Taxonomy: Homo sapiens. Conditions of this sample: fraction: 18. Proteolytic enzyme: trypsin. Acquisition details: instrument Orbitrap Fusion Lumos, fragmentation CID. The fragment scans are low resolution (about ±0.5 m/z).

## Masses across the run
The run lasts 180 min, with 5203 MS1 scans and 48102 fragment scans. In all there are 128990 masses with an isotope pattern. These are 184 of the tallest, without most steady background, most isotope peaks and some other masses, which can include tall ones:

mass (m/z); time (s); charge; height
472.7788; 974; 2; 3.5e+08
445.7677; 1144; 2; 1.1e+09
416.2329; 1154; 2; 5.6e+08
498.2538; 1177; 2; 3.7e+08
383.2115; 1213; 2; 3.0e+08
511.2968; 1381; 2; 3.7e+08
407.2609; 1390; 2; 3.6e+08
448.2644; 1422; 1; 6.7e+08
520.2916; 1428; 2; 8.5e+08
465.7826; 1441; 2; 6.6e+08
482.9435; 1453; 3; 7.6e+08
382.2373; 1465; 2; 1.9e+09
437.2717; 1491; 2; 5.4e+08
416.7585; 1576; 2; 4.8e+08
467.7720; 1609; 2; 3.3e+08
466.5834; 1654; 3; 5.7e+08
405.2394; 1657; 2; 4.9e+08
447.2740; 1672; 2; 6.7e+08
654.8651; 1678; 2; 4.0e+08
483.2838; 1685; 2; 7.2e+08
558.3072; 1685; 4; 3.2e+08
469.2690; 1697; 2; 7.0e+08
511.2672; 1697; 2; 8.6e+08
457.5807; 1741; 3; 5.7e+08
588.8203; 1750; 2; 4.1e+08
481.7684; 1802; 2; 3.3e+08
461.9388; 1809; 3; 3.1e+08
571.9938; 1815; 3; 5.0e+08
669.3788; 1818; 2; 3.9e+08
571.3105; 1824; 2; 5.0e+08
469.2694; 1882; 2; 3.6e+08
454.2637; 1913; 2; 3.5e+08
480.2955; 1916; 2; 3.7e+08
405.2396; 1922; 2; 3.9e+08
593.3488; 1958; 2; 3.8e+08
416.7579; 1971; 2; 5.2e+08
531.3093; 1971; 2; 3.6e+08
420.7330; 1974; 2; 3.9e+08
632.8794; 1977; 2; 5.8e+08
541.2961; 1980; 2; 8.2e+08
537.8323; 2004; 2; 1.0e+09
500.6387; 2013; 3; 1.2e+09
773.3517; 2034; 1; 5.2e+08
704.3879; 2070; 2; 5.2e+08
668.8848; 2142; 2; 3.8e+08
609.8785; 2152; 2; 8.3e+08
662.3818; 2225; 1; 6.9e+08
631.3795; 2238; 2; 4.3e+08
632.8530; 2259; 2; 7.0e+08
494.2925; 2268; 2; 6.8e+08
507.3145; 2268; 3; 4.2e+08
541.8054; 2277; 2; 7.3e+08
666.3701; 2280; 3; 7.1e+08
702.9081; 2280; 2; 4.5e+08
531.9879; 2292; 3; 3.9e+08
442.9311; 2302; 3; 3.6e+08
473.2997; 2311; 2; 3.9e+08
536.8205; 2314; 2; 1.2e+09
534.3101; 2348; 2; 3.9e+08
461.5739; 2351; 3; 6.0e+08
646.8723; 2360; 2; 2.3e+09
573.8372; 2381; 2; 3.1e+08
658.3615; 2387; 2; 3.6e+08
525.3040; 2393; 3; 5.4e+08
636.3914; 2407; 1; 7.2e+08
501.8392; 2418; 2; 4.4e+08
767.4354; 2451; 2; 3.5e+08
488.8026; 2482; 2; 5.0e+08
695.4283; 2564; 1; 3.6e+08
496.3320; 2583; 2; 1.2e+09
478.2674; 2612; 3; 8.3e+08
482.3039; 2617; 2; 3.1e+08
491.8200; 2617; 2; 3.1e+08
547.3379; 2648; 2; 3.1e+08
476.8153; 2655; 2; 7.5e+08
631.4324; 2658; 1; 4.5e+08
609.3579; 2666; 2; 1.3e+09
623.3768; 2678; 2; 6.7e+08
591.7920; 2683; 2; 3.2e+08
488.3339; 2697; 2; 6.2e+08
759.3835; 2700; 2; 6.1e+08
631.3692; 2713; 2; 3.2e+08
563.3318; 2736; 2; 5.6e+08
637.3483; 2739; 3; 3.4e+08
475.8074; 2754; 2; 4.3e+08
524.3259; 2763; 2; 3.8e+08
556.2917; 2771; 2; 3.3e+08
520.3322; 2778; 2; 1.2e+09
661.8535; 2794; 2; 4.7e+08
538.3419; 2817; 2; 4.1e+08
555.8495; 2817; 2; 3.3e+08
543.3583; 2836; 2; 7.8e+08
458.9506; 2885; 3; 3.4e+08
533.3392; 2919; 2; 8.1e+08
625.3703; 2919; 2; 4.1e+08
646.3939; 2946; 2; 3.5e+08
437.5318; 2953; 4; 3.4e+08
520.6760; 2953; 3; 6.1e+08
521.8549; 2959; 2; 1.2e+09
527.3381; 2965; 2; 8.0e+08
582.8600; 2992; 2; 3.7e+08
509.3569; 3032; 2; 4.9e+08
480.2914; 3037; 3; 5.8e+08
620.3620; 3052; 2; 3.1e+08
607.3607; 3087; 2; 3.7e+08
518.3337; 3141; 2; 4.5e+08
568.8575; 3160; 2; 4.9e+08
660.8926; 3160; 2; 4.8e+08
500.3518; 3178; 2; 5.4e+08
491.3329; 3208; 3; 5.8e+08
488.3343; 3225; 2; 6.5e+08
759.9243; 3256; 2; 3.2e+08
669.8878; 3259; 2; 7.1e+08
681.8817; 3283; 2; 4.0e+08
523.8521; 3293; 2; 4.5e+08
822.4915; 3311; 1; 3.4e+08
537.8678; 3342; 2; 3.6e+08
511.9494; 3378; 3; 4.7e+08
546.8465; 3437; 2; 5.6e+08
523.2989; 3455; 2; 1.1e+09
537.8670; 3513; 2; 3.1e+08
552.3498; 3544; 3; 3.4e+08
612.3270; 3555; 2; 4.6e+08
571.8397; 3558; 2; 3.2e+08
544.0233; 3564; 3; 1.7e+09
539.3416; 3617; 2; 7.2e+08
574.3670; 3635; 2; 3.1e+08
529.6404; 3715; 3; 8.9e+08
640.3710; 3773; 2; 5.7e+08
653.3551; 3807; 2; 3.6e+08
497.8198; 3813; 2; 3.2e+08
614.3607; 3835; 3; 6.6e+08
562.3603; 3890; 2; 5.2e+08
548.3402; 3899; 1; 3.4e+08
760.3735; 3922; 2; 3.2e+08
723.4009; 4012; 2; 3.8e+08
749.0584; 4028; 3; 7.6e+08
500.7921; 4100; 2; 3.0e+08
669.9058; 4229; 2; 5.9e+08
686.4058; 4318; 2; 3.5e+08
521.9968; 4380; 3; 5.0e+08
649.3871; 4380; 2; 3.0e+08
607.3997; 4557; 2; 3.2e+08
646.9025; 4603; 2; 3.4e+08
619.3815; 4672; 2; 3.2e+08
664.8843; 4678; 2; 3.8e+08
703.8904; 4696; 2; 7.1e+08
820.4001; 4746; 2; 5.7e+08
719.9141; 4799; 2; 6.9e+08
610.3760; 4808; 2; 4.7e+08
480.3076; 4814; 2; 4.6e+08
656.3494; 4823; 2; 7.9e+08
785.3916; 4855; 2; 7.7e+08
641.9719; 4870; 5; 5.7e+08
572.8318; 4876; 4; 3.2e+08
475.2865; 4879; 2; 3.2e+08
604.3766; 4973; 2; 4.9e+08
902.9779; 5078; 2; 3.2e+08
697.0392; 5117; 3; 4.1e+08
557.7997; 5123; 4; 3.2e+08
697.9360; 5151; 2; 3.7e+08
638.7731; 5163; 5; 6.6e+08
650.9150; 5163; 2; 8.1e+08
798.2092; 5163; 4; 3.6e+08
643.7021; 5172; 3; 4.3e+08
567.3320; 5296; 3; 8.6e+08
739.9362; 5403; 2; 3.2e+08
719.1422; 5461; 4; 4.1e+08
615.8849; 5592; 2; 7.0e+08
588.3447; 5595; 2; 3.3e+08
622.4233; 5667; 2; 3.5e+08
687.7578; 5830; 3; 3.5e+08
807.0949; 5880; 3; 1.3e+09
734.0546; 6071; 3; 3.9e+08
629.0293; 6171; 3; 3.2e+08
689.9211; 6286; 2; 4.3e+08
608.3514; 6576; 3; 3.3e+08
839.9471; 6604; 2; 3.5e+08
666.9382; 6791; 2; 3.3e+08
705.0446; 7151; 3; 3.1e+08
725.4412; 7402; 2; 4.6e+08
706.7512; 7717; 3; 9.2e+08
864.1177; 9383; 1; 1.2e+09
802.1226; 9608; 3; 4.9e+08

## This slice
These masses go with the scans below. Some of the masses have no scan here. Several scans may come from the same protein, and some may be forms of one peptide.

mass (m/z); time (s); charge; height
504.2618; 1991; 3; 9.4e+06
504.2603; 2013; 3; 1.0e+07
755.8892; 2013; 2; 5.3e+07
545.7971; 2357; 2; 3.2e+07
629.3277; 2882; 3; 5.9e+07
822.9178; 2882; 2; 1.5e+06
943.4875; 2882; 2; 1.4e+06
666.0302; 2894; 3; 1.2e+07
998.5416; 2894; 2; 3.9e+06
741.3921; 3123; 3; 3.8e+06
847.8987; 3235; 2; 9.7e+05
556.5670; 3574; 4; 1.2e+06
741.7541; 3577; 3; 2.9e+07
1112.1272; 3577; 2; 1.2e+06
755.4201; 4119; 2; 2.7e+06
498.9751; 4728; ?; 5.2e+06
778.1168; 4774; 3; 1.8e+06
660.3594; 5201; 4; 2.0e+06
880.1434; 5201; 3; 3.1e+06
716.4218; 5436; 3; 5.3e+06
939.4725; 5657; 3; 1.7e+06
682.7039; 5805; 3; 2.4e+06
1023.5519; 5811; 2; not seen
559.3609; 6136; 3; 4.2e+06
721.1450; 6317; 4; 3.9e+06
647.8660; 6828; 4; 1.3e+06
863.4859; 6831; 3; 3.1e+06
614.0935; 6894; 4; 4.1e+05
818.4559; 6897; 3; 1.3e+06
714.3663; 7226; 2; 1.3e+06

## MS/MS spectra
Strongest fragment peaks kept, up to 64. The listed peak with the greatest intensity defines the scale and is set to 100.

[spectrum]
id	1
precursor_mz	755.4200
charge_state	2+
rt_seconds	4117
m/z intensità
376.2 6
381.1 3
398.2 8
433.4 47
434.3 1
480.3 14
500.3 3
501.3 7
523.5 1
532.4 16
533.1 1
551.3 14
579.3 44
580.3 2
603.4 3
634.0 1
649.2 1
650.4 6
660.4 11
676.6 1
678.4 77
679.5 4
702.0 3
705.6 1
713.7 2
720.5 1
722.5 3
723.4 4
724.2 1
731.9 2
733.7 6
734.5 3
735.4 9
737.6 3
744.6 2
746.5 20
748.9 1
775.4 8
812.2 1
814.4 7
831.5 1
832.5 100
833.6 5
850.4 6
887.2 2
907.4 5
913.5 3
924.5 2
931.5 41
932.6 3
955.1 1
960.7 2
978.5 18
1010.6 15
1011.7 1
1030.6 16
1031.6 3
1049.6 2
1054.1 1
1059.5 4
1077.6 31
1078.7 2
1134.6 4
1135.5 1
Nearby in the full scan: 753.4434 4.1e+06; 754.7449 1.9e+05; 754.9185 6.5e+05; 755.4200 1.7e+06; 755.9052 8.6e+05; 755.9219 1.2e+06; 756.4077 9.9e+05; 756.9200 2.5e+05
Peak assignments: 376.2 y1 +K[TMT6plex], 433.4 y2 +G, 532.4 y3 +V, 603.4 y4 +A, 775.4 y6 +DG, 832.5 y7 +G, 931.5 y8 +V, 1030.6 y9 +V, 381.1 b1 +[TMT6plex]-C[Trioxidation], 480.3 b2 +V, 579.3 b3 +V, 678.4 b4 +V, 735.4 b5 +G, 850.4 b6 +D, 907.4 b7 +G, 978.5 b8 +A, 1077.6 b9 +V, 1134.6 b10 +G, 814.4 y7-H2O, 913.5 y8-H2O, 1059.5 b9-H2O, 551.3 a3, 650.4 a4, 1049.6 a9, 660.4 y5 or b4-H2O, 746.5 prec-H2O^2+, 434.3 y2 M+1, 580.3 b3 M+1, 679.5 b4 M+1, 833.6 y7 M+1, 932.6 y8 M+1, 1031.6 y9 M+1, 1078.7 b9 M+1, 1135.5 b10 M+1
First choice: [TMT6plex]-C[Trioxidation]VVVGDGAVGK[TMT6plex] (confidence 0.90)
From: Rho-related GTP-binding protein RhoG (RHOG, P84095) (or a close relative)

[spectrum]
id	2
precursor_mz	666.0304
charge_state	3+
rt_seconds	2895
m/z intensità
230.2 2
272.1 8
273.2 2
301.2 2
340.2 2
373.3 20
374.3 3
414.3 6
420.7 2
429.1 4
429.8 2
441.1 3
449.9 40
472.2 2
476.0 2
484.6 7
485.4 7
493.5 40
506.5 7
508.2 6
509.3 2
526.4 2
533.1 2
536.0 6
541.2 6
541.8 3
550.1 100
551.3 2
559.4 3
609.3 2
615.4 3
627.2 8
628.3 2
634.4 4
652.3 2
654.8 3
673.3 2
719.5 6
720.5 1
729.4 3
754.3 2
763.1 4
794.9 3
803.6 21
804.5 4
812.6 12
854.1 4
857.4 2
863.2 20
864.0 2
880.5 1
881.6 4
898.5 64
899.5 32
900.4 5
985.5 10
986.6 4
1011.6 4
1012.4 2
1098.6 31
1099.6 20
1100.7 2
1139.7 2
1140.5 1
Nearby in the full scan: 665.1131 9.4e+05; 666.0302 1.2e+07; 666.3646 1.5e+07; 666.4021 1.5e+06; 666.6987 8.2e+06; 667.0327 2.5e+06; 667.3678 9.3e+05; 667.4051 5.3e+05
Peak assignments: 272.1 y2 +PR, 373.3 y3 +T, 559.4 y5 +SV, 673.3 y6 +N, 898.5 y8 +PQ, 449.9 y8^2+, 1011.6 y9 +I, 506.5 y9^2+, 1139.7 y10 +Q, 634.4 y11^2+ +Q, 615.4 b4, 729.4 b5 +N, 985.5 b7 +QQ, 493.5 b7^2+, 1098.6 b8 +I, 550.1 b8^2+, 719.5 b11^2+ +PQN, 763.1 b12^2+ +S, 812.6 b13^2+ +V, 863.2 b14^2+ +T, 803.6 b13-H2O^2+, 374.3 y3 M+1, 899.5 y8 M+1, 986.6 b7 M+1, 1012.4 y9 M+1, 1099.6 b8 M+1, 1140.5 y10 M+1
First choice: [TMT6plex]-GLSQNQQIPQNSVTPR (confidence 0.99)
From: Protein ELYS (AHCTF1, Q8WYP5)

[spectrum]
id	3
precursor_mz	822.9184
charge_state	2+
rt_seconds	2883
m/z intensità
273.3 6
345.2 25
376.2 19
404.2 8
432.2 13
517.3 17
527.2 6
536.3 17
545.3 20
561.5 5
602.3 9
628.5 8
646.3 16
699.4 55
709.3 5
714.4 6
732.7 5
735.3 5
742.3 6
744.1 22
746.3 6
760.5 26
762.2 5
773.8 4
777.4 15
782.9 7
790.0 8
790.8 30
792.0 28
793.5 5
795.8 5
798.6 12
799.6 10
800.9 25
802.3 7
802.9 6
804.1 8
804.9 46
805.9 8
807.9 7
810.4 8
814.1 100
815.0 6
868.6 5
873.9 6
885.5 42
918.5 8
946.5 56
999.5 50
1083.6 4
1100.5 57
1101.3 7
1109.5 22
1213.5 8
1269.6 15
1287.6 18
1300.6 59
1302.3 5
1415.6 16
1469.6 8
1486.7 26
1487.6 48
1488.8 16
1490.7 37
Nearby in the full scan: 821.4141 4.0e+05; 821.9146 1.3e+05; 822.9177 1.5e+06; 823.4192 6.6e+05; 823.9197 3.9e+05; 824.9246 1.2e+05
Peak assignments: 376.2 y1 +K[TMT6plex], 536.3 y2 +C[Carbamidomethyl], 699.4 y3 +Y, 885.5 y5 +GE, 999.5 y6 +N, 1100.5 y7 +T, 1213.5 y8 +L, 1300.6 y9 +S, 345.2 b1 +[TMT6plex]-D, 432.2 b2 +S, 545.3 b3 +L, 646.3 b4 +T, 760.5 b5 +N, 946.5 b7 +GE, 1109.5 b8 +Y, 1269.6 b9 +C[Carbamidomethyl], 810.4 y4-H2O, 1083.6 y7-NH3, 527.2 b3-H2O, 742.3 b5-H2O, 404.2 a2, 517.3 a3, 918.5 a7, 814.1 prec-H2O^2+
First choice: [TMT6plex]-DSLTNGEYC[Carbamidomethyl]K[TMT6plex] (confidence 0.99)
From: Sulfate transporter (SLC26A2, P50443)

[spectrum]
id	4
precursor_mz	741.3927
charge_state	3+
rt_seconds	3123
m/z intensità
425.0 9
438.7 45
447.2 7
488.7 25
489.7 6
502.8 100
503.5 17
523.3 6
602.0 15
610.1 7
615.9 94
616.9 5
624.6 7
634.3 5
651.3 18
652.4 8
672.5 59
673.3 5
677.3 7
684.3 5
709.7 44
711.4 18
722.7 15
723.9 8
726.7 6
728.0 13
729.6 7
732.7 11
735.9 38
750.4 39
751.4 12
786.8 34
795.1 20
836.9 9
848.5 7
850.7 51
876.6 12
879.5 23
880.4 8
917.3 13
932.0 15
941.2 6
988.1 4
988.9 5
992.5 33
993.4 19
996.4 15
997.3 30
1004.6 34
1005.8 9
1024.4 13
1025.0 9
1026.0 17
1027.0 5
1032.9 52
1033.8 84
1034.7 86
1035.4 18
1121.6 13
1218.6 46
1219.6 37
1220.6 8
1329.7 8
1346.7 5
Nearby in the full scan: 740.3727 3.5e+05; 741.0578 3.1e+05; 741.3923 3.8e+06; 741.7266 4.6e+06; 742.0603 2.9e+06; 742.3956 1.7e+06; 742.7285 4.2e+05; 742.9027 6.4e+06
Peak assignments: 523.3 y4, 651.3 y5 +Q, 750.4 y6 +V, 879.5 y7 +E, 992.5 y8 +L, 1121.6 y9 +E, 1218.6 y10 +P, 1346.7 y11 +Q, 917.3 y13^2+ +K[TMT6plex]E, 876.6 b3 +[TMT6plex]-C[Carbamidomethyl]K[TMT6plex]E, 438.7 b3^2+, 1004.6 b4 +Q, 502.8 b4^2+, 615.9 b6^2+ +PE, 672.5 b7^2+ +L, 786.8 b9^2+ +EV, 850.7 b10^2+ +Q, 932.0 b11^2+ +Y, 996.4 b12^2+ +Q, 1024.4 b13^2+ +G, 634.3 y5-NH3, 1329.7 y11-NH3, 728.0 b8-H2O^2+, 848.5 a3, 652.4 y5 M+1, 751.4 y6 M+1, 880.4 y7 M+1, 993.4 y8 M+1, 1005.8 b4 M+1, 1219.6 y10 M+1
First choice: [TMT6plex]-C[Carbamidomethyl]K[TMT6plex]EQPELEVQYQGR (confidence 0.99)
From: Follistatin (FST, P19883)

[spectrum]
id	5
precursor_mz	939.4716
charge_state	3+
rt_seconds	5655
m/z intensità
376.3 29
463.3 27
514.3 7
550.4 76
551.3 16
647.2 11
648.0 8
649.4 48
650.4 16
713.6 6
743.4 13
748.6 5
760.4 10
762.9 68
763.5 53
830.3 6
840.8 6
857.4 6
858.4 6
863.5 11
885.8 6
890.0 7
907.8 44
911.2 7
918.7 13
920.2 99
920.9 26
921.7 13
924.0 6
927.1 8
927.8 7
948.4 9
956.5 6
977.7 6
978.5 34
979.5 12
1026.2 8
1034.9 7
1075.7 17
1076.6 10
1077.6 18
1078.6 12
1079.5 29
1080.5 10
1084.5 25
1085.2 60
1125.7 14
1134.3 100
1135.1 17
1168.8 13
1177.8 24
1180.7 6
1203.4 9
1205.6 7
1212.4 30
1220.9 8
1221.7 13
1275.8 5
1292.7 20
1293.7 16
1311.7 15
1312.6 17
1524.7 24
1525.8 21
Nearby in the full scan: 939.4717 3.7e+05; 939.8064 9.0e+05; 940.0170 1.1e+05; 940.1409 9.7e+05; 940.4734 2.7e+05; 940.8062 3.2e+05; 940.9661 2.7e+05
Peak assignments: 376.3 y1 +K[TMT6plex], 463.3 y2 +S, 550.4 y3 +S, 649.4 y4 +V, 748.6 y5 +V, 863.5 y6 +D, 978.5 y7 +D, 1077.6 y8 +V, 1205.6 y9 +Q, 1292.7 y10 +S, 760.4 b5, 948.4 b7 +ST, 1180.7 b9 +MT, 1311.7 b10 +M, 713.6 b11^2+ +N, 1524.7 b12 +V, 762.9 b12^2+, 920.2 b15^2+ +SQV, 977.7 b16^2+ +D, 1034.9 b17^2+ +D, 1084.5 b18^2+ +V, 1134.3 b19^2+ +V, 1177.8 b20^2+ +S, 1220.9 b21^2+ +S, 1135.1 y19-H2O^2+, 743.4 b5-NH3, 830.3 b6-NH3, 911.2 b15-H2O^2+, 1026.2 b17-H2O^2+, 1075.7 b18-H2O^2+, 1168.8 b20-H2O^2+, 1079.5 b8 or y18^2+, 551.3 y3 M+1, 650.4 y4 M+1, 979.5 y7 M+1, 1078.6 y8 M+1, 1293.7 y10 M+1, 1525.8 b12 M+1
First choice: [TMT6plex]-TAQETSTMTMNVSQVDDVVSSK[TMT6plex] (confidence 0.99)
From: Protein ELYS (AHCTF1, Q8WYP5)

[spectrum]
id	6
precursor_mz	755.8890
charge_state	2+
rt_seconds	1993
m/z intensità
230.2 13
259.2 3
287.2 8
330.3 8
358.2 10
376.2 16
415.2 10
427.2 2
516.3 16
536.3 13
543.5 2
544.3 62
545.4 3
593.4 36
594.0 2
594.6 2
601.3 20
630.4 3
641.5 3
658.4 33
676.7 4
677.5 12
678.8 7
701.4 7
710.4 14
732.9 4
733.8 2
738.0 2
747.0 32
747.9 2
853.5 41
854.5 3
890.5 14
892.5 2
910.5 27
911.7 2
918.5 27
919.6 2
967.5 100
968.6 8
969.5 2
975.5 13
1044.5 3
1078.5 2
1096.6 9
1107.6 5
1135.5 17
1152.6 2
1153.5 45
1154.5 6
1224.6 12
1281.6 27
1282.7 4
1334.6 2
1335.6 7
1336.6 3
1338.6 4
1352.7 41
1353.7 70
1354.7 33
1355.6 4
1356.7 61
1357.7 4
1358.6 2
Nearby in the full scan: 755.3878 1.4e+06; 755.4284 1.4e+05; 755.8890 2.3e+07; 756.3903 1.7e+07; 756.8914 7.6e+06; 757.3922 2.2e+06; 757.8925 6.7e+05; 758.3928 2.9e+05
Peak assignments: 376.2 y1 +K[TMT6plex], 536.3 y2 +C[Carbamidomethyl], 593.4 y3 +G, 853.5 y5 +PY, 427.2 y5^2+, 910.5 y6 +G, 967.5 y7 +G, 1096.6 y8 +E, 1153.5 y9 +G, 1224.6 y10 +A, 287.2 b1 +[TMT6plex]-G, 358.2 b2 +A, 415.2 b3 +G, 544.3 b4 +E, 601.3 b5 +G, 658.4 b6 +G, 918.5 b8 +PY, 975.5 b9 +G, 1135.5 b10 +C[Carbamidomethyl], 892.5 y6-H2O, 1078.5 y8-H2O, 259.2 a1, 330.3 a2, 516.3 a4, 630.4 a6, 890.5 a8, 1107.6 a10, 747.0 prec-H2O^2+, 545.4 b4 M+1, 854.5 y5 M+1, 919.6 b8 M+1, 968.6 y7 M+1, 1154.5 y9 M+1
First choice: [TMT6plex]-GAGEGGPYGC[Carbamidomethyl]K[TMT6plex] (confidence 0.99)
From: Protein FAM83D (FAM83D, Q9H4H8)

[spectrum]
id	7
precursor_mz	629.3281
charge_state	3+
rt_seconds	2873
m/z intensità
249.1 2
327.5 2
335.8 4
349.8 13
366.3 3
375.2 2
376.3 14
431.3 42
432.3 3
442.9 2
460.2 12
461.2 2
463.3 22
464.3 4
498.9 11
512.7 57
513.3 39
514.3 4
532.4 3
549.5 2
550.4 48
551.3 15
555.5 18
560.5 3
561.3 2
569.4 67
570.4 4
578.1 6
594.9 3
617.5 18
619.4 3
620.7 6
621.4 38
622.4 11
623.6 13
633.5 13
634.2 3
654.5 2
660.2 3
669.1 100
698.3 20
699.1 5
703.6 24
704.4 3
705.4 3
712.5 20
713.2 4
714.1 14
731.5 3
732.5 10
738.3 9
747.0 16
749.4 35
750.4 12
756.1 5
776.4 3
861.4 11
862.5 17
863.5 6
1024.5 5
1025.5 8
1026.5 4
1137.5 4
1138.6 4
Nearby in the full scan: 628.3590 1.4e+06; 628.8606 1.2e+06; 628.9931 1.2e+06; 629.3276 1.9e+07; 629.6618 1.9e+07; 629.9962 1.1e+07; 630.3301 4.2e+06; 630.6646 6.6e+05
Peak assignments: 376.3 y1 +K[TMT6plex], 463.3 y2 +S, 550.4 y3 +S, 621.4 y4 +A, 749.4 y5 +Q, 375.2 y5^2+, 862.5 y6 +I, 1025.5 y7 +Y, 594.9 y8^2+ +Y, 714.1 y10^2+ +TH, 460.2 b2 +[TMT6plex]-DD, 698.3 b4 +TH, 349.8 b4^2+, 861.4 b5 +Y, 431.3 b5^2+, 1024.5 b6 +Y, 512.7 b6^2+, 1137.5 b7 +I, 569.4 b7^2+, 633.5 b8^2+ +Q, 669.1 b9^2+ +A, 712.5 b10^2+ +S, 532.4 y3-H2O, 731.5 y5-H2O, 732.5 y5-NH3, 703.6 b10-H2O^2+, 747.0 b11-H2O^2+, 623.6 prec-H2O^3+, 461.2 b2 M+1, 464.3 y2 M+1, 551.3 y3 M+1, 622.4 y4 M+1, 699.1 b4 M+1, 750.4 y5 M+1, 863.5 y6 M+1, 1026.5 y7 M+1
First choice: [TMT6plex]-DDTHYYIQASSK[TMT6plex] (confidence 0.99)
From: Pleckstrin-2 (PLEK2, Q9NYT0)

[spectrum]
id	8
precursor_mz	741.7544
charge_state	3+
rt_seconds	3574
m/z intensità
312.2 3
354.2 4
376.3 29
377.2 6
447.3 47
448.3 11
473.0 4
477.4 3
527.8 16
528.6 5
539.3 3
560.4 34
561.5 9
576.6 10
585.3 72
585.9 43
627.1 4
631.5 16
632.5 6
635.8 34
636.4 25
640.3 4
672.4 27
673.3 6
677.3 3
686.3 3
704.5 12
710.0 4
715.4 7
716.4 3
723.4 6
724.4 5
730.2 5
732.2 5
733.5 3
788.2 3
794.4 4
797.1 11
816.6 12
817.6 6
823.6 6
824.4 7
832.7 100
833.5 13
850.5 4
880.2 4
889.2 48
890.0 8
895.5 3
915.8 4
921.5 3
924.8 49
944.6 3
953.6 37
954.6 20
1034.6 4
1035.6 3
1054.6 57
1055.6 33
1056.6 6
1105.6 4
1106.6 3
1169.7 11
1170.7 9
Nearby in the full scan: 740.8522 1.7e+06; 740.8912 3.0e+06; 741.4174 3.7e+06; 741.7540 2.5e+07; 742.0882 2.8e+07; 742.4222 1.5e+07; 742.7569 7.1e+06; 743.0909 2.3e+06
Peak assignments: 376.3 y1 +K[TMT6plex], 447.3 y2 +A, 560.4 y3 +L, 631.5 y4 +A, 816.6 y6 +GQ, 944.6 y7 +Q, 1169.7 y9 +PQ, 585.3 y9^2+, 635.8 y10^2+ +T, 672.4 b4, 953.6 b7 +API, 1054.6 b8 +T, 527.8 b8^2+, 576.6 b9^2+ +P, 640.3 b10^2+ +Q, 704.5 b11^2+ +Q, 797.1 b13^2+ +GQ, 832.7 b14^2+ +A, 889.2 b15^2+ +L, 924.8 b16^2+ +A, 715.4 a5, 377.2 y1 M+1, 448.3 y2 M+1, 561.5 y3 M+1, 632.5 y4 M+1, 673.3 b4 M+1, 817.6 y6 M+1, 954.6 b7 M+1, 1055.6 b8 M+1, 1170.7 y9 M+1
First choice: [TMT6plex]-EQGQAPITPQQGQALAK[TMT6plex] (confidence 0.99)
From: Rho-related GTP-binding protein RhoG (RHOG, P84095)

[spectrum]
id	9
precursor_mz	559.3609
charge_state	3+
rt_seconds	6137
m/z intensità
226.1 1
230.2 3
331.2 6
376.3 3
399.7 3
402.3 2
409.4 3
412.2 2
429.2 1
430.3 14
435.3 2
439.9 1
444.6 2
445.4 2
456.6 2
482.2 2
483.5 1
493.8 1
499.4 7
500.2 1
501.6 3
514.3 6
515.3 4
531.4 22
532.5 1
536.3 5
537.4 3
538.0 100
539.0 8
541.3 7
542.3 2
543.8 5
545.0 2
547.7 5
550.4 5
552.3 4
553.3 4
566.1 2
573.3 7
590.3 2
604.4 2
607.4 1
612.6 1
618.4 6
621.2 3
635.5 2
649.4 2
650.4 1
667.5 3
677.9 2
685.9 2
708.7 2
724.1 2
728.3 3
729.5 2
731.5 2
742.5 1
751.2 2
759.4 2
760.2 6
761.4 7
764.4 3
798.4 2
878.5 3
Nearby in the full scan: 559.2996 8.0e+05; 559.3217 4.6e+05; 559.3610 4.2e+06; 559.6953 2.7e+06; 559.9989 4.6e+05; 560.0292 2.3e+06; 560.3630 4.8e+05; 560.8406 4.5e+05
Peak assignments: none made
First choice: not identified

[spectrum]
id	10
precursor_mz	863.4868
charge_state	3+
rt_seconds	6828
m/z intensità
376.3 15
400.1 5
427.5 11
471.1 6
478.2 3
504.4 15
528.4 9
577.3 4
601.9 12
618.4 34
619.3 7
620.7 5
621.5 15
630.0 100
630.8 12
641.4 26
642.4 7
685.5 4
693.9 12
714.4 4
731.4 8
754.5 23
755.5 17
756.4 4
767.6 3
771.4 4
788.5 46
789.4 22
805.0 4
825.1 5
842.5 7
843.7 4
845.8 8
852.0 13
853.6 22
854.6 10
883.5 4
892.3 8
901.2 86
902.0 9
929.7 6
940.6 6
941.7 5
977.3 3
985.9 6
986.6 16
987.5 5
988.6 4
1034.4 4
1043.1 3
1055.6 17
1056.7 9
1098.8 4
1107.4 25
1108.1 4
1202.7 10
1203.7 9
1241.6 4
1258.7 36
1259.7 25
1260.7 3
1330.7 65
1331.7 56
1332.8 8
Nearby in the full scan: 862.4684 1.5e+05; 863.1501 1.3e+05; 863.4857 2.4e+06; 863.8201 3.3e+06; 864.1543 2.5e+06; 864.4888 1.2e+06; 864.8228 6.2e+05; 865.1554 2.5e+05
Peak assignments: 376.3 y1 +K[TMT6plex], 504.4 y2 +Q, 618.4 y3 +N, 731.4 y4 +L, 788.5 y5 +G, 1258.7 y10, 630.0 y10^2+, 693.9 y11^2+ +Q, 767.6 y12^2+ +F, 825.1 y13^2+ +D, 528.4 b3 +[TMT6plex]-QLG, 641.4 b4 +I, 754.5 b5 +I, 853.6 b6 +V, 427.5 b6^2+, 940.6 b7 +S, 1055.6 b8 +D, 1202.7 b9 +F, 601.9 b9^2+, 1330.7 b10 +Q, 901.2 b15^2+, 929.7 b16^2+ +G, 1043.1 b18^2+ +LN, 771.4 y5-NH3, 842.5 y6-NH3, 1107.4 b19^2+ or y19-H2O^2+, 619.3 y3 M+1, 642.4 b4 M+1, 789.4 y5 M+1, 843.7 y6-NH3 M+1, 854.6 b6 M+1, 1056.7 b8 M+1, 1203.7 b9 M+1, 1259.7 y10 M+1, 1331.7 b10 M+1
First choice: [TMT6plex]-QLGIIVSDFQPSSQAGLNQK[TMT6plex] (confidence 0.99)
From: Mediator of RNA polymerase II transcription subunit 10 (MED10, Q9BTT4)

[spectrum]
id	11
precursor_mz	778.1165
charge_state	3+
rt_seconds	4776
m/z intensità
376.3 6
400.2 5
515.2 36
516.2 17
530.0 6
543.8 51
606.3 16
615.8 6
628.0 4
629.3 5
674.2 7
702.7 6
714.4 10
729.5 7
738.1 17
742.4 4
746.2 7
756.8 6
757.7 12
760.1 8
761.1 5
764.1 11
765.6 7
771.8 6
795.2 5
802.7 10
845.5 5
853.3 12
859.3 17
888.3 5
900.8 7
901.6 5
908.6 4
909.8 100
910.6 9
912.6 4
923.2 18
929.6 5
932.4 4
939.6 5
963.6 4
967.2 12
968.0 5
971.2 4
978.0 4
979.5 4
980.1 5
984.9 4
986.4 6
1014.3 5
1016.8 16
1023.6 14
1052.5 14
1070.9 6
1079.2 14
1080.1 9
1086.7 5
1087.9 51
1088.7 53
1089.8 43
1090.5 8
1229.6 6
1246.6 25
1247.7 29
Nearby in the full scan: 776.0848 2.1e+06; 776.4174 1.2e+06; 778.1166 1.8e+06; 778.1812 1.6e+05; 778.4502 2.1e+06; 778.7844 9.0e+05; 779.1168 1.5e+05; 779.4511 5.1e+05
Peak assignments: 986.4 y8, 1246.6 y10 +PY, 802.7 y11^2+ +K[TMT6plex], 853.3 y12^2+ +T, 909.8 y13^2+ +L, 967.2 y14^2+ +D, 1016.8 y15^2+ +V, 400.2 b2 +[TMT6plex]-AV, 515.2 b3 +D, 729.5 b5 +LT, 1086.7 b6 +K[TMT6plex], 543.8 b6^2+, 738.1 b9^2+ +PYQ, 795.2 b10^2+ +N, 859.3 b11^2+ +Q, 923.2 b12^2+ +Q, 979.5 b13^2+ +L, 1023.6 b14^2+ +S, 516.2 b3 M+1
First choice: [TMT6plex]-AVDLTK[TMT6plex]PYQNQQLSIR (confidence 0.99)
From: Serine-rich coiled-coil domain-containing protein 2 (CCSER2, Q9H7U1)

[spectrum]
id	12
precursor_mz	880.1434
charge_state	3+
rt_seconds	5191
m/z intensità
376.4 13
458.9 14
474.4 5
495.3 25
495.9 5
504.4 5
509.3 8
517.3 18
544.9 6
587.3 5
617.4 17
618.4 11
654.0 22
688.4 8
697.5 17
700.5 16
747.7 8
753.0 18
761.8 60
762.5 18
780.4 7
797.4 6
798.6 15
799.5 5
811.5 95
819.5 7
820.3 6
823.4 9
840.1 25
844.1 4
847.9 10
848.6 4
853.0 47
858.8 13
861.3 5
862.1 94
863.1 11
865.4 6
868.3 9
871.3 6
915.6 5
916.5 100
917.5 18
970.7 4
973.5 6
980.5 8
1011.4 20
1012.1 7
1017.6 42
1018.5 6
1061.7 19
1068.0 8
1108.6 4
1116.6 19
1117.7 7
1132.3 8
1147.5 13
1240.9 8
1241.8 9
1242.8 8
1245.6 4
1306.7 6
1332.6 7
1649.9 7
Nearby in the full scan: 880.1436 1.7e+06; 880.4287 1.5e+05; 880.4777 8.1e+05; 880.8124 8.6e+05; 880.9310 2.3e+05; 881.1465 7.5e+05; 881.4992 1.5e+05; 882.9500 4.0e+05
Peak assignments: 376.4 y1 +K[TMT6plex], 504.4 y2 +Q, 617.4 y3 +L, 819.5 y5 +SD, 916.5 y6 +P, 458.9 y6^2+, 1017.6 y7 +T, 509.3 y7^2+, 1116.6 y8 +V, 1245.6 y9 +E, 1332.6 y10 +S, 1649.9 y13 +VFA, 1061.7 y15^2+ +K[TMT6plex]D, 1147.5 y17^2+ +GD, 517.3 b3 +[TMT6plex]-DGD, 495.3 b5^2+ +K[TMT6plex]D, 544.9 b6^2+ +V, 1306.7 b8 +FA, 654.0 b8^2+, 697.5 b9^2+ +S, 761.8 b10^2+ +E, 811.5 b11^2+ +V, 862.1 b12^2+ +T, 1011.4 b15^2+ +PSD, 1068.0 b16^2+ +L, 1132.3 b17^2+ +Q, 688.4 b9-H2O^2+, 753.0 b10-H2O^2+, 853.0 b12-H2O^2+, 917.5 y6 M+1, 1018.5 y7 M+1, 1117.7 y8 M+1
First choice: [TMT6plex]-DGDK[TMT6plex]DVFASEVTPSDLQK[TMT6plex] (confidence 0.99)
From: Protein ELYS (AHCTF1, Q8WYP5)

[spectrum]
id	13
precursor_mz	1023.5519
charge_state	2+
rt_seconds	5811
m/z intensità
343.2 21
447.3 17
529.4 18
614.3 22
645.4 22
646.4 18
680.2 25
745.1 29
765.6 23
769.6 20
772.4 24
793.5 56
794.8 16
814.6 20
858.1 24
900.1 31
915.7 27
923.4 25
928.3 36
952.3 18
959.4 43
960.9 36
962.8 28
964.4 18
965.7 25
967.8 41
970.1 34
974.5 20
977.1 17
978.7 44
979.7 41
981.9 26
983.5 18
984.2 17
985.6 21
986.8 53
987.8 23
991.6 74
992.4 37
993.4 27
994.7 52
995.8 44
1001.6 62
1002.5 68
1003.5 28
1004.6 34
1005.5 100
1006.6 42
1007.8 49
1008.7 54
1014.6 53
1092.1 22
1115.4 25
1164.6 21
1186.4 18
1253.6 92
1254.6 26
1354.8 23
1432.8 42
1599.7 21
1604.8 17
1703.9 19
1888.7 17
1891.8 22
Peak assignments: 680.2 y4, 1253.6 y9, 1354.8 y10 +T, 1604.8 y12 +SY, 1703.9 y13 +V, 343.2 b1 +[TMT6plex]-L, 529.4 b3 +VS, 793.5 b5 +YT, 765.6 a5, 1014.6 prec-H2O^2+, 1254.6 y9 M+1
First choice: [TMT6plex]-LVSYTPAYLEGSC[Carbamidomethyl]K[TMT6plex] (confidence 0.90)
From: F-box only protein 5 (FBXO5, Q9UKT4)

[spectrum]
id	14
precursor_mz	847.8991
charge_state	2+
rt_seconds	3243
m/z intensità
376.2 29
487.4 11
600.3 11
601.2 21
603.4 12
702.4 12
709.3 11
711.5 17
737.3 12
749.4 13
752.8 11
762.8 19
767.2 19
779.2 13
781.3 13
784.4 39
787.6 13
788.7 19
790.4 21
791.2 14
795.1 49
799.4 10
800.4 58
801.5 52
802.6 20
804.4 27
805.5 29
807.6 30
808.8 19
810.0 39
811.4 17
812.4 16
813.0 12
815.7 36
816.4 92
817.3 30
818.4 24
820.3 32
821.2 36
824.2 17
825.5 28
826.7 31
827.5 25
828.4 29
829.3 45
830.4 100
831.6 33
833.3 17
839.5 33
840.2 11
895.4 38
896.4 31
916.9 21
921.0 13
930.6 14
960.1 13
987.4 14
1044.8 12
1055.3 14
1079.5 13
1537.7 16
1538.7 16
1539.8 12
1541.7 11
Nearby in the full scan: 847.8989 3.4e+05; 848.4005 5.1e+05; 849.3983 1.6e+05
Peak assignments: 376.2 y1 +K[TMT6plex], 800.4 y4 +YC[Carbamidomethyl]T, 895.4 b6
First choice: [TMT6plex]-EGC[Carbamidomethyl]GFDYC[Carbamidomethyl]TK[TMT6plex] (confidence 0.60)
From: F-box only protein 5 (FBXO5, Q9UKT4), if the peptide is right

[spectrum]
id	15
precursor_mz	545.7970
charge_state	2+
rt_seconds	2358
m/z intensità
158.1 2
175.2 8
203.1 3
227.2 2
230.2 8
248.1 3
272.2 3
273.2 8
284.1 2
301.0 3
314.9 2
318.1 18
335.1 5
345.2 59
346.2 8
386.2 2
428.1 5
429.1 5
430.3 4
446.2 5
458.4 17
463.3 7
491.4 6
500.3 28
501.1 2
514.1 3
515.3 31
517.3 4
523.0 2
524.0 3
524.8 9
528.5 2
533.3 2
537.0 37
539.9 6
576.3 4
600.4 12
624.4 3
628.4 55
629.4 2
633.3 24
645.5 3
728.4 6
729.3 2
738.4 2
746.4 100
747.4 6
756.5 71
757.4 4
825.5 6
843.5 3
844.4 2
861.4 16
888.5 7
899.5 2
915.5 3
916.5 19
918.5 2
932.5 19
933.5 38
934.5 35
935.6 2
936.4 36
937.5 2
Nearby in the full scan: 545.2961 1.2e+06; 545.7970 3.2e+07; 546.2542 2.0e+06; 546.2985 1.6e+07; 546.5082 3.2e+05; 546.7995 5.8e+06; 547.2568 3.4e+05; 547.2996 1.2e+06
Peak assignments: 175.2 y1 +R, 335.1 y2 +C[Carbamidomethyl], 463.3 y3 +Q, 576.3 y4 +I, 633.3 y5 +G, 746.4 y6 +L, 345.2 b1 +[TMT6plex]-D, 458.4 b2 +L, 515.3 b3 +G, 628.4 b4 +I, 756.5 b5 +Q, 916.5 b6 +C[Carbamidomethyl], 158.1 y1-NH3, 318.1 y2-NH3, 446.2 y3-NH3, 738.4 b5-H2O, 899.5 b6-NH3, 600.4 a4, 537.0 prec-H2O^2+, 629.4 b4 M+1, 747.4 y6 M+1, 757.4 b5 M+1
First choice: [TMT6plex]-DLGIQC[Carbamidomethyl]R (confidence 0.99)
From: Elongator complex protein 3 (ELP3, Q9H9T3)

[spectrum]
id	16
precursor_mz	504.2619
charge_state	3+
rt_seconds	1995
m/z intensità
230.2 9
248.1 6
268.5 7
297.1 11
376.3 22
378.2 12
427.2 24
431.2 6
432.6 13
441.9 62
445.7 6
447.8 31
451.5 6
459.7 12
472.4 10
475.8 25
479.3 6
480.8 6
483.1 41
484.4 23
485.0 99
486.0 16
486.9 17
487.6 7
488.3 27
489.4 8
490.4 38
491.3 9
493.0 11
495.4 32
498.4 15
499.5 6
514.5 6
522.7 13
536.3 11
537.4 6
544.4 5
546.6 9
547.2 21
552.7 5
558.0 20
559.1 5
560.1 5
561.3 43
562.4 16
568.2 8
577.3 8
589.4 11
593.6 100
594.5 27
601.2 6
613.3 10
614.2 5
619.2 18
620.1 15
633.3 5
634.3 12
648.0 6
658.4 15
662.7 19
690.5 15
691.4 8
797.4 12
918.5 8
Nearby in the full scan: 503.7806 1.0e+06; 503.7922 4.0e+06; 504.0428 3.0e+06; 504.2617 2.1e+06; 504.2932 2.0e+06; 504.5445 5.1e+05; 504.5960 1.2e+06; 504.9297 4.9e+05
The same neutral mass as scan 6, at another charge and at about the same time. Recurring here: scan 6's b4, b5, b6, b8, y1, y2, y3 and y5^2+.
Peak assignments: 376.3 y1 +K[TMT6plex], 536.3 y2 +C[Carbamidomethyl], 593.6 y3 +G, 297.1 y3^2+, 427.2 y5^2+ +PY, 484.4 y7^2+ +GG, 577.3 y9^2+ +GE, 544.4 b4, 601.2 b5 +G, 658.4 b6 +G, 378.2 b7^2+ +P, 918.5 b8 +Y, 459.7 b8^2+, 488.3 b9^2+ +G, 479.3 b9-H2O^2+, 498.4 prec-H2O^3+, 594.5 y3 M+1
First choice: [TMT6plex]-GAGEGGPYGC[Carbamidomethyl]K[TMT6plex] (confidence 0.99)
From: Protein FAM83D (FAM83D, Q9H4H8)

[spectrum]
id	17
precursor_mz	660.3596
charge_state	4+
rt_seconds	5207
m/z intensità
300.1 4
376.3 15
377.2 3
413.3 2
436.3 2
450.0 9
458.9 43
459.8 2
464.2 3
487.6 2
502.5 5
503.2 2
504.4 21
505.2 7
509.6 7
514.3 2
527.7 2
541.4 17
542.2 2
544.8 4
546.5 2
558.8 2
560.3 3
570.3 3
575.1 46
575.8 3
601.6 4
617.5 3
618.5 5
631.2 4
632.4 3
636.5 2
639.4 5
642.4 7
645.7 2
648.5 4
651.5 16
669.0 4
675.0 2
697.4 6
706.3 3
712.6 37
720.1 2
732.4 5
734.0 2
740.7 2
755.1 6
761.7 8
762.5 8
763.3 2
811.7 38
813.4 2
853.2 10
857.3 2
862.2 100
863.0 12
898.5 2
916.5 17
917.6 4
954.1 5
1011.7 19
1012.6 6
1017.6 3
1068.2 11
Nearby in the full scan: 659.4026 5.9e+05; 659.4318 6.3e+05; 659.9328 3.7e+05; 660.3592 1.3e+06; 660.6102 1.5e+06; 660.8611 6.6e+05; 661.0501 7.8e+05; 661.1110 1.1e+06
Same neutral mass as scan 12, in a different charge state and at about the same time. The peaks in common include scan 12's b15^2+, b16^2+, y1, y2, y3, y6, y6^2+ and y7.
Peak assignments: 376.3 y1 +K[TMT6plex], 504.4 y2 +Q, 617.5 y3 +L, 732.4 y4 +D, 916.5 y6 +PS, 458.9 y6^2+, 1017.6 y7 +T, 697.4 b9^2+, 761.7 b10^2+ +E, 811.7 b11^2+ +V, 862.2 b12^2+ +T, 954.1 b14^2+ +PS, 1011.7 b15^2+ +D, 1068.2 b16^2+ +L, 853.2 b12-H2O^2+, 377.2 y1 M+1, 505.2 y2 M+1, 917.6 y6 M+1
First choice: [TMT6plex]-DGDK[TMT6plex]DVFASEVTPSDLQK[TMT6plex] (confidence 0.99)
From: Protein ELYS (AHCTF1, Q8WYP5)

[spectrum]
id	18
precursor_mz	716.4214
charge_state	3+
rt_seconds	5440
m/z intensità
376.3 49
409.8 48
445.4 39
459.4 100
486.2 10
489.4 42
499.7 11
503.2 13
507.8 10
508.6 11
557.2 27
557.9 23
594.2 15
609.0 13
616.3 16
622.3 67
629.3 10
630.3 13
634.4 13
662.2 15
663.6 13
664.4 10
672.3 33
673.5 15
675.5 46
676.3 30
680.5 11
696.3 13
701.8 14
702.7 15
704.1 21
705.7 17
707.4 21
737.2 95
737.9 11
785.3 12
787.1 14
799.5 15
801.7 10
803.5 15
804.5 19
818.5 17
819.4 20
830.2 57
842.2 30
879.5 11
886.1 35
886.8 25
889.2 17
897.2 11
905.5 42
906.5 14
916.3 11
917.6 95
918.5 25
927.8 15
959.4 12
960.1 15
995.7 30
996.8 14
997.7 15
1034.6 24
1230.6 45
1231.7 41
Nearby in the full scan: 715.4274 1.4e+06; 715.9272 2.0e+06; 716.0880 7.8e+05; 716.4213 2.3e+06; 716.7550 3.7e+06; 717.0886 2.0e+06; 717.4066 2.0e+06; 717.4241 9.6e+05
Peak assignments: 376.3 y1 +K[TMT6plex], 489.4 y2 +L, 675.5 y3 +W, 804.5 y4 +E, 905.5 y5 +T, 1034.6 y6 +E, 1230.6 y8 +PV, 616.3 y8^2+, 818.5 b3 +[TMT6plex]-K[TMT6plex]C[Carbamidomethyl]A, 409.8 b3^2+, 917.6 b4 +V, 459.4 b4^2+, 507.8 b5^2+ +P, 622.3 b7^2+ +VE, 672.3 b8^2+ +T, 737.2 b9^2+ +E, 830.2 b10^2+ +W, 886.8 b11^2+ +L, 663.6 b8-H2O^2+, 906.5 y5 M+1, 918.5 b4 M+1, 1231.7 y8 M+1
First choice: [TMT6plex]-K[TMT6plex]C[Carbamidomethyl]AVPVETEWLK[TMT6plex] (confidence 0.99)
From: Protein ELYS (AHCTF1, Q8WYP5)

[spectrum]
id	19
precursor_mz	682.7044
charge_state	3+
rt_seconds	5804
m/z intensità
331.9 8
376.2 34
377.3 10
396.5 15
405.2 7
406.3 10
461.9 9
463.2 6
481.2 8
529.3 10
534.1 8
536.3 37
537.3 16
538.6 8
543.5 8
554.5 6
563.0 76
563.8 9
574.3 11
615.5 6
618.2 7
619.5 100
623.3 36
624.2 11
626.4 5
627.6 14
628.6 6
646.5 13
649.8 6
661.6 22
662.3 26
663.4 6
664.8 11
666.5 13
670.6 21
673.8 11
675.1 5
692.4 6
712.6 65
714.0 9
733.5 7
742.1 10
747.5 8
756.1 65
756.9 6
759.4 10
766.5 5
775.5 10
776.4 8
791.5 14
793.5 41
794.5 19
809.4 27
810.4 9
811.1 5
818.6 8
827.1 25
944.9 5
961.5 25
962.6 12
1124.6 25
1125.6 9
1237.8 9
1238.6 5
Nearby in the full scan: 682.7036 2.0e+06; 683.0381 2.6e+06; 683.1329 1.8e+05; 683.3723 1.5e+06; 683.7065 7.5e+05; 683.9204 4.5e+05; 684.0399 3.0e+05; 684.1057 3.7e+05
Peak assignments: 376.2 y1 +K[TMT6plex], 536.3 y2 +C[Carbamidomethyl], 623.3 y3 +S, 809.4 y5 +EG, 405.2 y5^2+, 461.9 y6^2+ +L, 543.5 y7^2+ +Y, 627.6 y9^2+ +PA, 759.4 y11^2+ +YT, 529.3 b3 +[TMT6plex]-LVS, 692.4 b4 +Y, 793.5 b5 +T, 961.5 b7 +PA, 481.2 b7^2+, 1124.6 b8 +Y, 563.0 b8^2+, 1237.8 b9 +L, 619.5 b9^2+, 712.6 b11^2+ +EG, 756.1 b12^2+ +S, 662.3 y4-H2O, 775.5 b5-H2O, 827.1 b13-H2O^2+, 377.3 y1 M+1, 537.3 y2 M+1, 624.2 y3 M+1, 794.5 b5 M+1, 810.4 y5 M+1, 962.6 b7 M+1, 1125.6 b8 M+1, 1238.6 b9 M+1
First choice: [TMT6plex]-LVSYTPAYLEGSC[Carbamidomethyl]K[TMT6plex] (confidence 0.99)
From: F-box only protein 5 (FBXO5, Q9UKT4)

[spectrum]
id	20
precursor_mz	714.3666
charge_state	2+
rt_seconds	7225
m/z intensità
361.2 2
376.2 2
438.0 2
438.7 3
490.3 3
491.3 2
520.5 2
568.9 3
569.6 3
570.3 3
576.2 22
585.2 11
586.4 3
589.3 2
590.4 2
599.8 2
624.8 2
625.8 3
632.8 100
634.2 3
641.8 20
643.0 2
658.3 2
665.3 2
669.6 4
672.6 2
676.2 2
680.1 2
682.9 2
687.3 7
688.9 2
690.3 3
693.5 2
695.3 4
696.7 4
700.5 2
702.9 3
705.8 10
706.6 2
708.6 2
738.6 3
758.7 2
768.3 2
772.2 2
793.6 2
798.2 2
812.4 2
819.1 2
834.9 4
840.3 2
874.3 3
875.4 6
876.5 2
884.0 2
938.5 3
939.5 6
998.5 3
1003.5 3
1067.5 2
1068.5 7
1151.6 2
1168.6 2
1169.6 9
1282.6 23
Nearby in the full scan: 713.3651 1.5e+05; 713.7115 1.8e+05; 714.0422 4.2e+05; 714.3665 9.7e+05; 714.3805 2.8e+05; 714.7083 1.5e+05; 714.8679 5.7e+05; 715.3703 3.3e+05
Peak assignments: 361.2 y3 +TLQ, 490.3 y4 +E, 589.3 y5 +V, 938.5 b6, 1067.5 b7 +E, 1168.6 b8 +T
First choice: [TMT6plex]-EFDAFVETLQ (confidence 0.70); [TMT6plex]-MQDTSEMK[TMT6plex] (confidence 0.05)
The fragments do not clearly separate these candidates.
From: Autophagy-related protein 13 (ATG13, O75143), if the peptide is right

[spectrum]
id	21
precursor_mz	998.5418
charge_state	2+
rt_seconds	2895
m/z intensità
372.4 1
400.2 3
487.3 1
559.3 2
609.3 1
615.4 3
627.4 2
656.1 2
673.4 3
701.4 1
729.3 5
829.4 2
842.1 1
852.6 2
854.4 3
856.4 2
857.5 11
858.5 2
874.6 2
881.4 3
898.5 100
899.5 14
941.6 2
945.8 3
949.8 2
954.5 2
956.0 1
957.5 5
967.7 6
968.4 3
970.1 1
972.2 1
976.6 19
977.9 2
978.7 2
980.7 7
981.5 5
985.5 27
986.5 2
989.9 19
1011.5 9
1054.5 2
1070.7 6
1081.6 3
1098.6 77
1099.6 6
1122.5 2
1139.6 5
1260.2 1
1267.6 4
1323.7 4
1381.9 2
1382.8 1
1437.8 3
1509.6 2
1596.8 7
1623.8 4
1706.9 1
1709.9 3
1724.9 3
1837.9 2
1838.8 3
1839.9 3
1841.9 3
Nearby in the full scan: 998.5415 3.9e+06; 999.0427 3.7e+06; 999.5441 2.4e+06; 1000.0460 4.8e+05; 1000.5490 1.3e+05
The same neutral mass as scan 2, in a different charge state and at about the same time. Shared peaks include that scan's b5, b7, b8, y5, y6, y8, y9 and y10.
Peak assignments: 559.3 y5, 673.4 y6 +N, 898.5 y8 +PQ, 1011.5 y9 +I, 1139.6 y10 +Q, 1267.6 y11 +Q, 1596.8 y14 +SQN, 1709.9 y15 +L, 400.2 b2 +[TMT6plex]-GL, 615.4 b4 +SQ, 729.3 b5 +N, 857.5 b6 +Q, 985.5 b7 +Q, 1098.6 b8 +I, 1323.7 b10 +PQ, 1437.8 b11 +N, 1623.8 b13 +SV, 1724.9 b14 +T, 881.4 y8-NH3, 968.4 b7-NH3, 1081.6 b8-NH3, 1706.9 b14-H2O, 957.5 a7, 1070.7 a8, 858.5 b6 M+1, 899.5 y8 M+1, 986.5 b7 M+1, 1099.6 b8 M+1
First choice: [TMT6plex]-GLSQNQQIPQNSVTPR (confidence 0.99)
From: Protein ELYS (AHCTF1, Q8WYP5)

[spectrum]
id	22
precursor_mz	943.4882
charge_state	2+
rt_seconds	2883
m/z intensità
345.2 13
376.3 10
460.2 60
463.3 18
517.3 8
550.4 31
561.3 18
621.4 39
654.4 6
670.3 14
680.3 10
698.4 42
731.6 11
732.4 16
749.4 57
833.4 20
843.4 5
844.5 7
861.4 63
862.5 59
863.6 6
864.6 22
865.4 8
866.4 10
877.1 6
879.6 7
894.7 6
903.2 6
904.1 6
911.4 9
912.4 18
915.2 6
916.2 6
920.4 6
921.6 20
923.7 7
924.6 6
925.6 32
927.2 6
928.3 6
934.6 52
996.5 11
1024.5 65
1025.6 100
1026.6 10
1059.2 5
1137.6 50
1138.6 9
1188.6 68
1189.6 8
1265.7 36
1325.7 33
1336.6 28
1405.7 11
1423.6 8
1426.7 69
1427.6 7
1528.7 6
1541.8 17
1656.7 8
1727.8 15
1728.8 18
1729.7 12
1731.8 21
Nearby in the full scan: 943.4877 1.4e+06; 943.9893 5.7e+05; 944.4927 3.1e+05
Same neutral mass as scan 7, at another charge and at about the same time. Shared peaks include scan 7's b7, y1, y2, y3, y4, y5, y6 and y7.
Peak assignments: 376.3 y1 +K[TMT6plex], 463.3 y2 +S, 550.4 y3 +S, 621.4 y4 +A, 749.4 y5 +Q, 862.5 y6 +I, 1025.6 y7 +Y, 1188.6 y8 +Y, 1325.7 y9 +H, 1426.7 y10 +T, 1541.8 y11 +D, 345.2 b1 +[TMT6plex]-D, 460.2 b2 +D, 561.3 b3 +T, 698.4 b4 +H, 861.4 b5 +Y, 1024.5 b6 +Y, 1137.6 b7 +I, 1265.7 b8 +Q, 1336.6 b9 +A, 1423.6 b10 +S, 732.4 y5-NH3, 844.5 y6-H2O, 654.4 y9-H2O^2+, 680.3 b4-H2O, 843.4 b5-H2O, 1405.7 b10-H2O, 670.3 a4, 833.4 a5, 996.5 a6, 934.6 prec-H2O^2+, 863.6 y6 M+1, 1026.6 y7 M+1, 1138.6 b7 M+1, 1189.6 y8 M+1, 1427.6 y10 M+1
First choice: [TMT6plex]-DDTHYYIQASSK[TMT6plex] (confidence 0.99)
From: Pleckstrin-2 (PLEK2, Q9NYT0)

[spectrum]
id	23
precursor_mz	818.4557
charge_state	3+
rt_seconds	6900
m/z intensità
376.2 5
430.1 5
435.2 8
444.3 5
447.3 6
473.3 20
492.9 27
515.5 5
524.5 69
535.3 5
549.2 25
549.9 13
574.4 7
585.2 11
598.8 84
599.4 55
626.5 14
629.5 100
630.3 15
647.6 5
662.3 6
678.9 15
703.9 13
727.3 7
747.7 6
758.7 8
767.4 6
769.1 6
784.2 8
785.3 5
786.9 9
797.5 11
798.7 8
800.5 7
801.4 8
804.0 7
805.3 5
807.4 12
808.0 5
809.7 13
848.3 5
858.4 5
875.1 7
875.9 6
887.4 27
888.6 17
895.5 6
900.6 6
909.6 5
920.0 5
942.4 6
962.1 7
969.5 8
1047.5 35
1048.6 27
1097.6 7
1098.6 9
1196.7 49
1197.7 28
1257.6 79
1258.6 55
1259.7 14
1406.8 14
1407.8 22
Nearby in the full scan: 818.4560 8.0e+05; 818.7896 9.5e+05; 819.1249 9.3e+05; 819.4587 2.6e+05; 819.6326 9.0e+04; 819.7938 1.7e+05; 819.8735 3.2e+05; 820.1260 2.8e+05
Peak assignments: 376.2 y1 +K[TMT6plex], 473.3 y2 +P, 574.4 y3 +T, 1047.5 y7, 524.5 y7^2+, 1257.6 y9 +PI, 629.5 y9^2+, 678.9 y10^2+ +V, 784.2 y12^2+ +PL, 430.1 b2 +[TMT6plex]-SL, 626.5 b4 +PV, 887.4 b6 +TC[Carbamidomethyl], 492.9 b7^2+ +P, 1097.6 b8 +L, 1196.7 b9 +V, 598.8 b9^2+, 647.6 b10^2+ +P, 1406.8 b11 +I, 703.9 b11^2+, 786.9 b13-H2O^2+, 888.6 b6 M+1, 1048.6 y7 M+1, 1197.7 b9 M+1, 1258.6 y9 M+1
First choice: [TMT6plex]-SLPVTC[Carbamidomethyl]PLVPIPSC[Carbamidomethyl]ETPK[TMT6plex] (confidence 0.99)
From: Mdm2-binding protein (MTBP, Q96DY7)

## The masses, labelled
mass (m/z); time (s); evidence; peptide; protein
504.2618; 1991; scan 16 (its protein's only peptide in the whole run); [TMT6plex]-GAGEGGPYGC[Carbamidomethyl]K[TMT6plex]; FAM83D (rests on one peptide)
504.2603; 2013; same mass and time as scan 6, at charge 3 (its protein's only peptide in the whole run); [TMT6plex]-GAGEGGPYGC[Carbamidomethyl]K[TMT6plex]; FAM83D (rests on one peptide)
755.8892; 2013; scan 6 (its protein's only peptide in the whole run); [TMT6plex]-GAGEGGPYGC[Carbamidomethyl]K[TMT6plex]; FAM83D (rests on one peptide)
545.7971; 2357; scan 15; [TMT6plex]-DLGIQC[Carbamidomethyl]R; ELP3
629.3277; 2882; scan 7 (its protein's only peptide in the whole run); [TMT6plex]-DDTHYYIQASSK[TMT6plex]; PLEK2 (rests on one peptide)
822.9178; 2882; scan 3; [TMT6plex]-DSLTNGEYC[Carbamidomethyl]K[TMT6plex]; SLC26A2
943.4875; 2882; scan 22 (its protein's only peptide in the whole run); [TMT6plex]-DDTHYYIQASSK[TMT6plex]; PLEK2 (rests on one peptide)
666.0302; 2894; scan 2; [TMT6plex]-GLSQNQQIPQNSVTPR; AHCTF1
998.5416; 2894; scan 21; [TMT6plex]-GLSQNQQIPQNSVTPR; AHCTF1
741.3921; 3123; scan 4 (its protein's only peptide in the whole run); [TMT6plex]-C[Carbamidomethyl]K[TMT6plex]EQPELEVQYQGR; FST (rests on one peptide)
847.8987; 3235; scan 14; [TMT6plex]-EGC[Carbamidomethyl]GFDYC[Carbamidomethyl]TK[TMT6plex] (uncertain); FBXO5, if the peptide is right
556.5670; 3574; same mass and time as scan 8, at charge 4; [TMT6plex]-EQGQAPITPQQGQALAK[TMT6plex]; RHOG
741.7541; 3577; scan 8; [TMT6plex]-EQGQAPITPQQGQALAK[TMT6plex]; RHOG
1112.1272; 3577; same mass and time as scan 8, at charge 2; [TMT6plex]-EQGQAPITPQQGQALAK[TMT6plex]; RHOG
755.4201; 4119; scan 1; [TMT6plex]-C[Trioxidation]VVVGDGAVGK[TMT6plex]; RHOG (or a close relative)
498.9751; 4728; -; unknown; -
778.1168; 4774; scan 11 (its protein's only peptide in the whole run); [TMT6plex]-AVDLTK[TMT6plex]PYQNQQLSIR; CCSER2 (rests on one peptide)
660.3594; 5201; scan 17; [TMT6plex]-DGDK[TMT6plex]DVFASEVTPSDLQK[TMT6plex]; AHCTF1
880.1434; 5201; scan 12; [TMT6plex]-DGDK[TMT6plex]DVFASEVTPSDLQK[TMT6plex]; AHCTF1
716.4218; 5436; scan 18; [TMT6plex]-K[TMT6plex]C[Carbamidomethyl]AVPVETEWLK[TMT6plex]; AHCTF1
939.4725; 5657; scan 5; [TMT6plex]-TAQETSTMTMNVSQVDDVVSSK[TMT6plex]; AHCTF1
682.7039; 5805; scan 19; [TMT6plex]-LVSYTPAYLEGSC[Carbamidomethyl]K[TMT6plex]; FBXO5
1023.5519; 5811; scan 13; [TMT6plex]-LVSYTPAYLEGSC[Carbamidomethyl]K[TMT6plex]; FBXO5
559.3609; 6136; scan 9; unknown; -
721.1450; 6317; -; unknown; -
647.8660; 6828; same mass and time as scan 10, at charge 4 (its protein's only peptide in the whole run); [TMT6plex]-QLGIIVSDFQPSSQAGLNQK[TMT6plex]; MED10 (rests on one peptide)
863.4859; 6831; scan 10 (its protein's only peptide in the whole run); [TMT6plex]-QLGIIVSDFQPSSQAGLNQK[TMT6plex]; MED10 (rests on one peptide)
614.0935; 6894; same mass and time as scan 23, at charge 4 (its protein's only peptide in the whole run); [TMT6plex]-SLPVTC[Carbamidomethyl]PLVPIPSC[Carbamidomethyl]ETPK[TMT6plex]; MTBP (rests on one peptide)
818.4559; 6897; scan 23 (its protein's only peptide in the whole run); [TMT6plex]-SLPVTC[Carbamidomethyl]PLVPIPSC[Carbamidomethyl]ETPK[TMT6plex]; MTBP (rests on one peptide)
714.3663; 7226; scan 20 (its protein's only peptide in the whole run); [TMT6plex]-EFDAFVETLQ (uncertain); ATG13, if the peptide is right (rests on one peptide)

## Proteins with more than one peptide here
- Scans 1 and 8: 2 peptides of Rho-related GTP-binding protein RhoG (RHOG, P84095). These scans cover residues 6-16 and 131-147 of its 191 residues. 1 of the peptides could also come from a close relative.
- Scans 2, 5, 12, 17, 18 and 21: 4 peptides of Protein ELYS (AHCTF1, Q8WYP5). These scans cover residues 1260-1271, 1358-1375, 1717-1738 and 1795-1810 of its 2266 residues.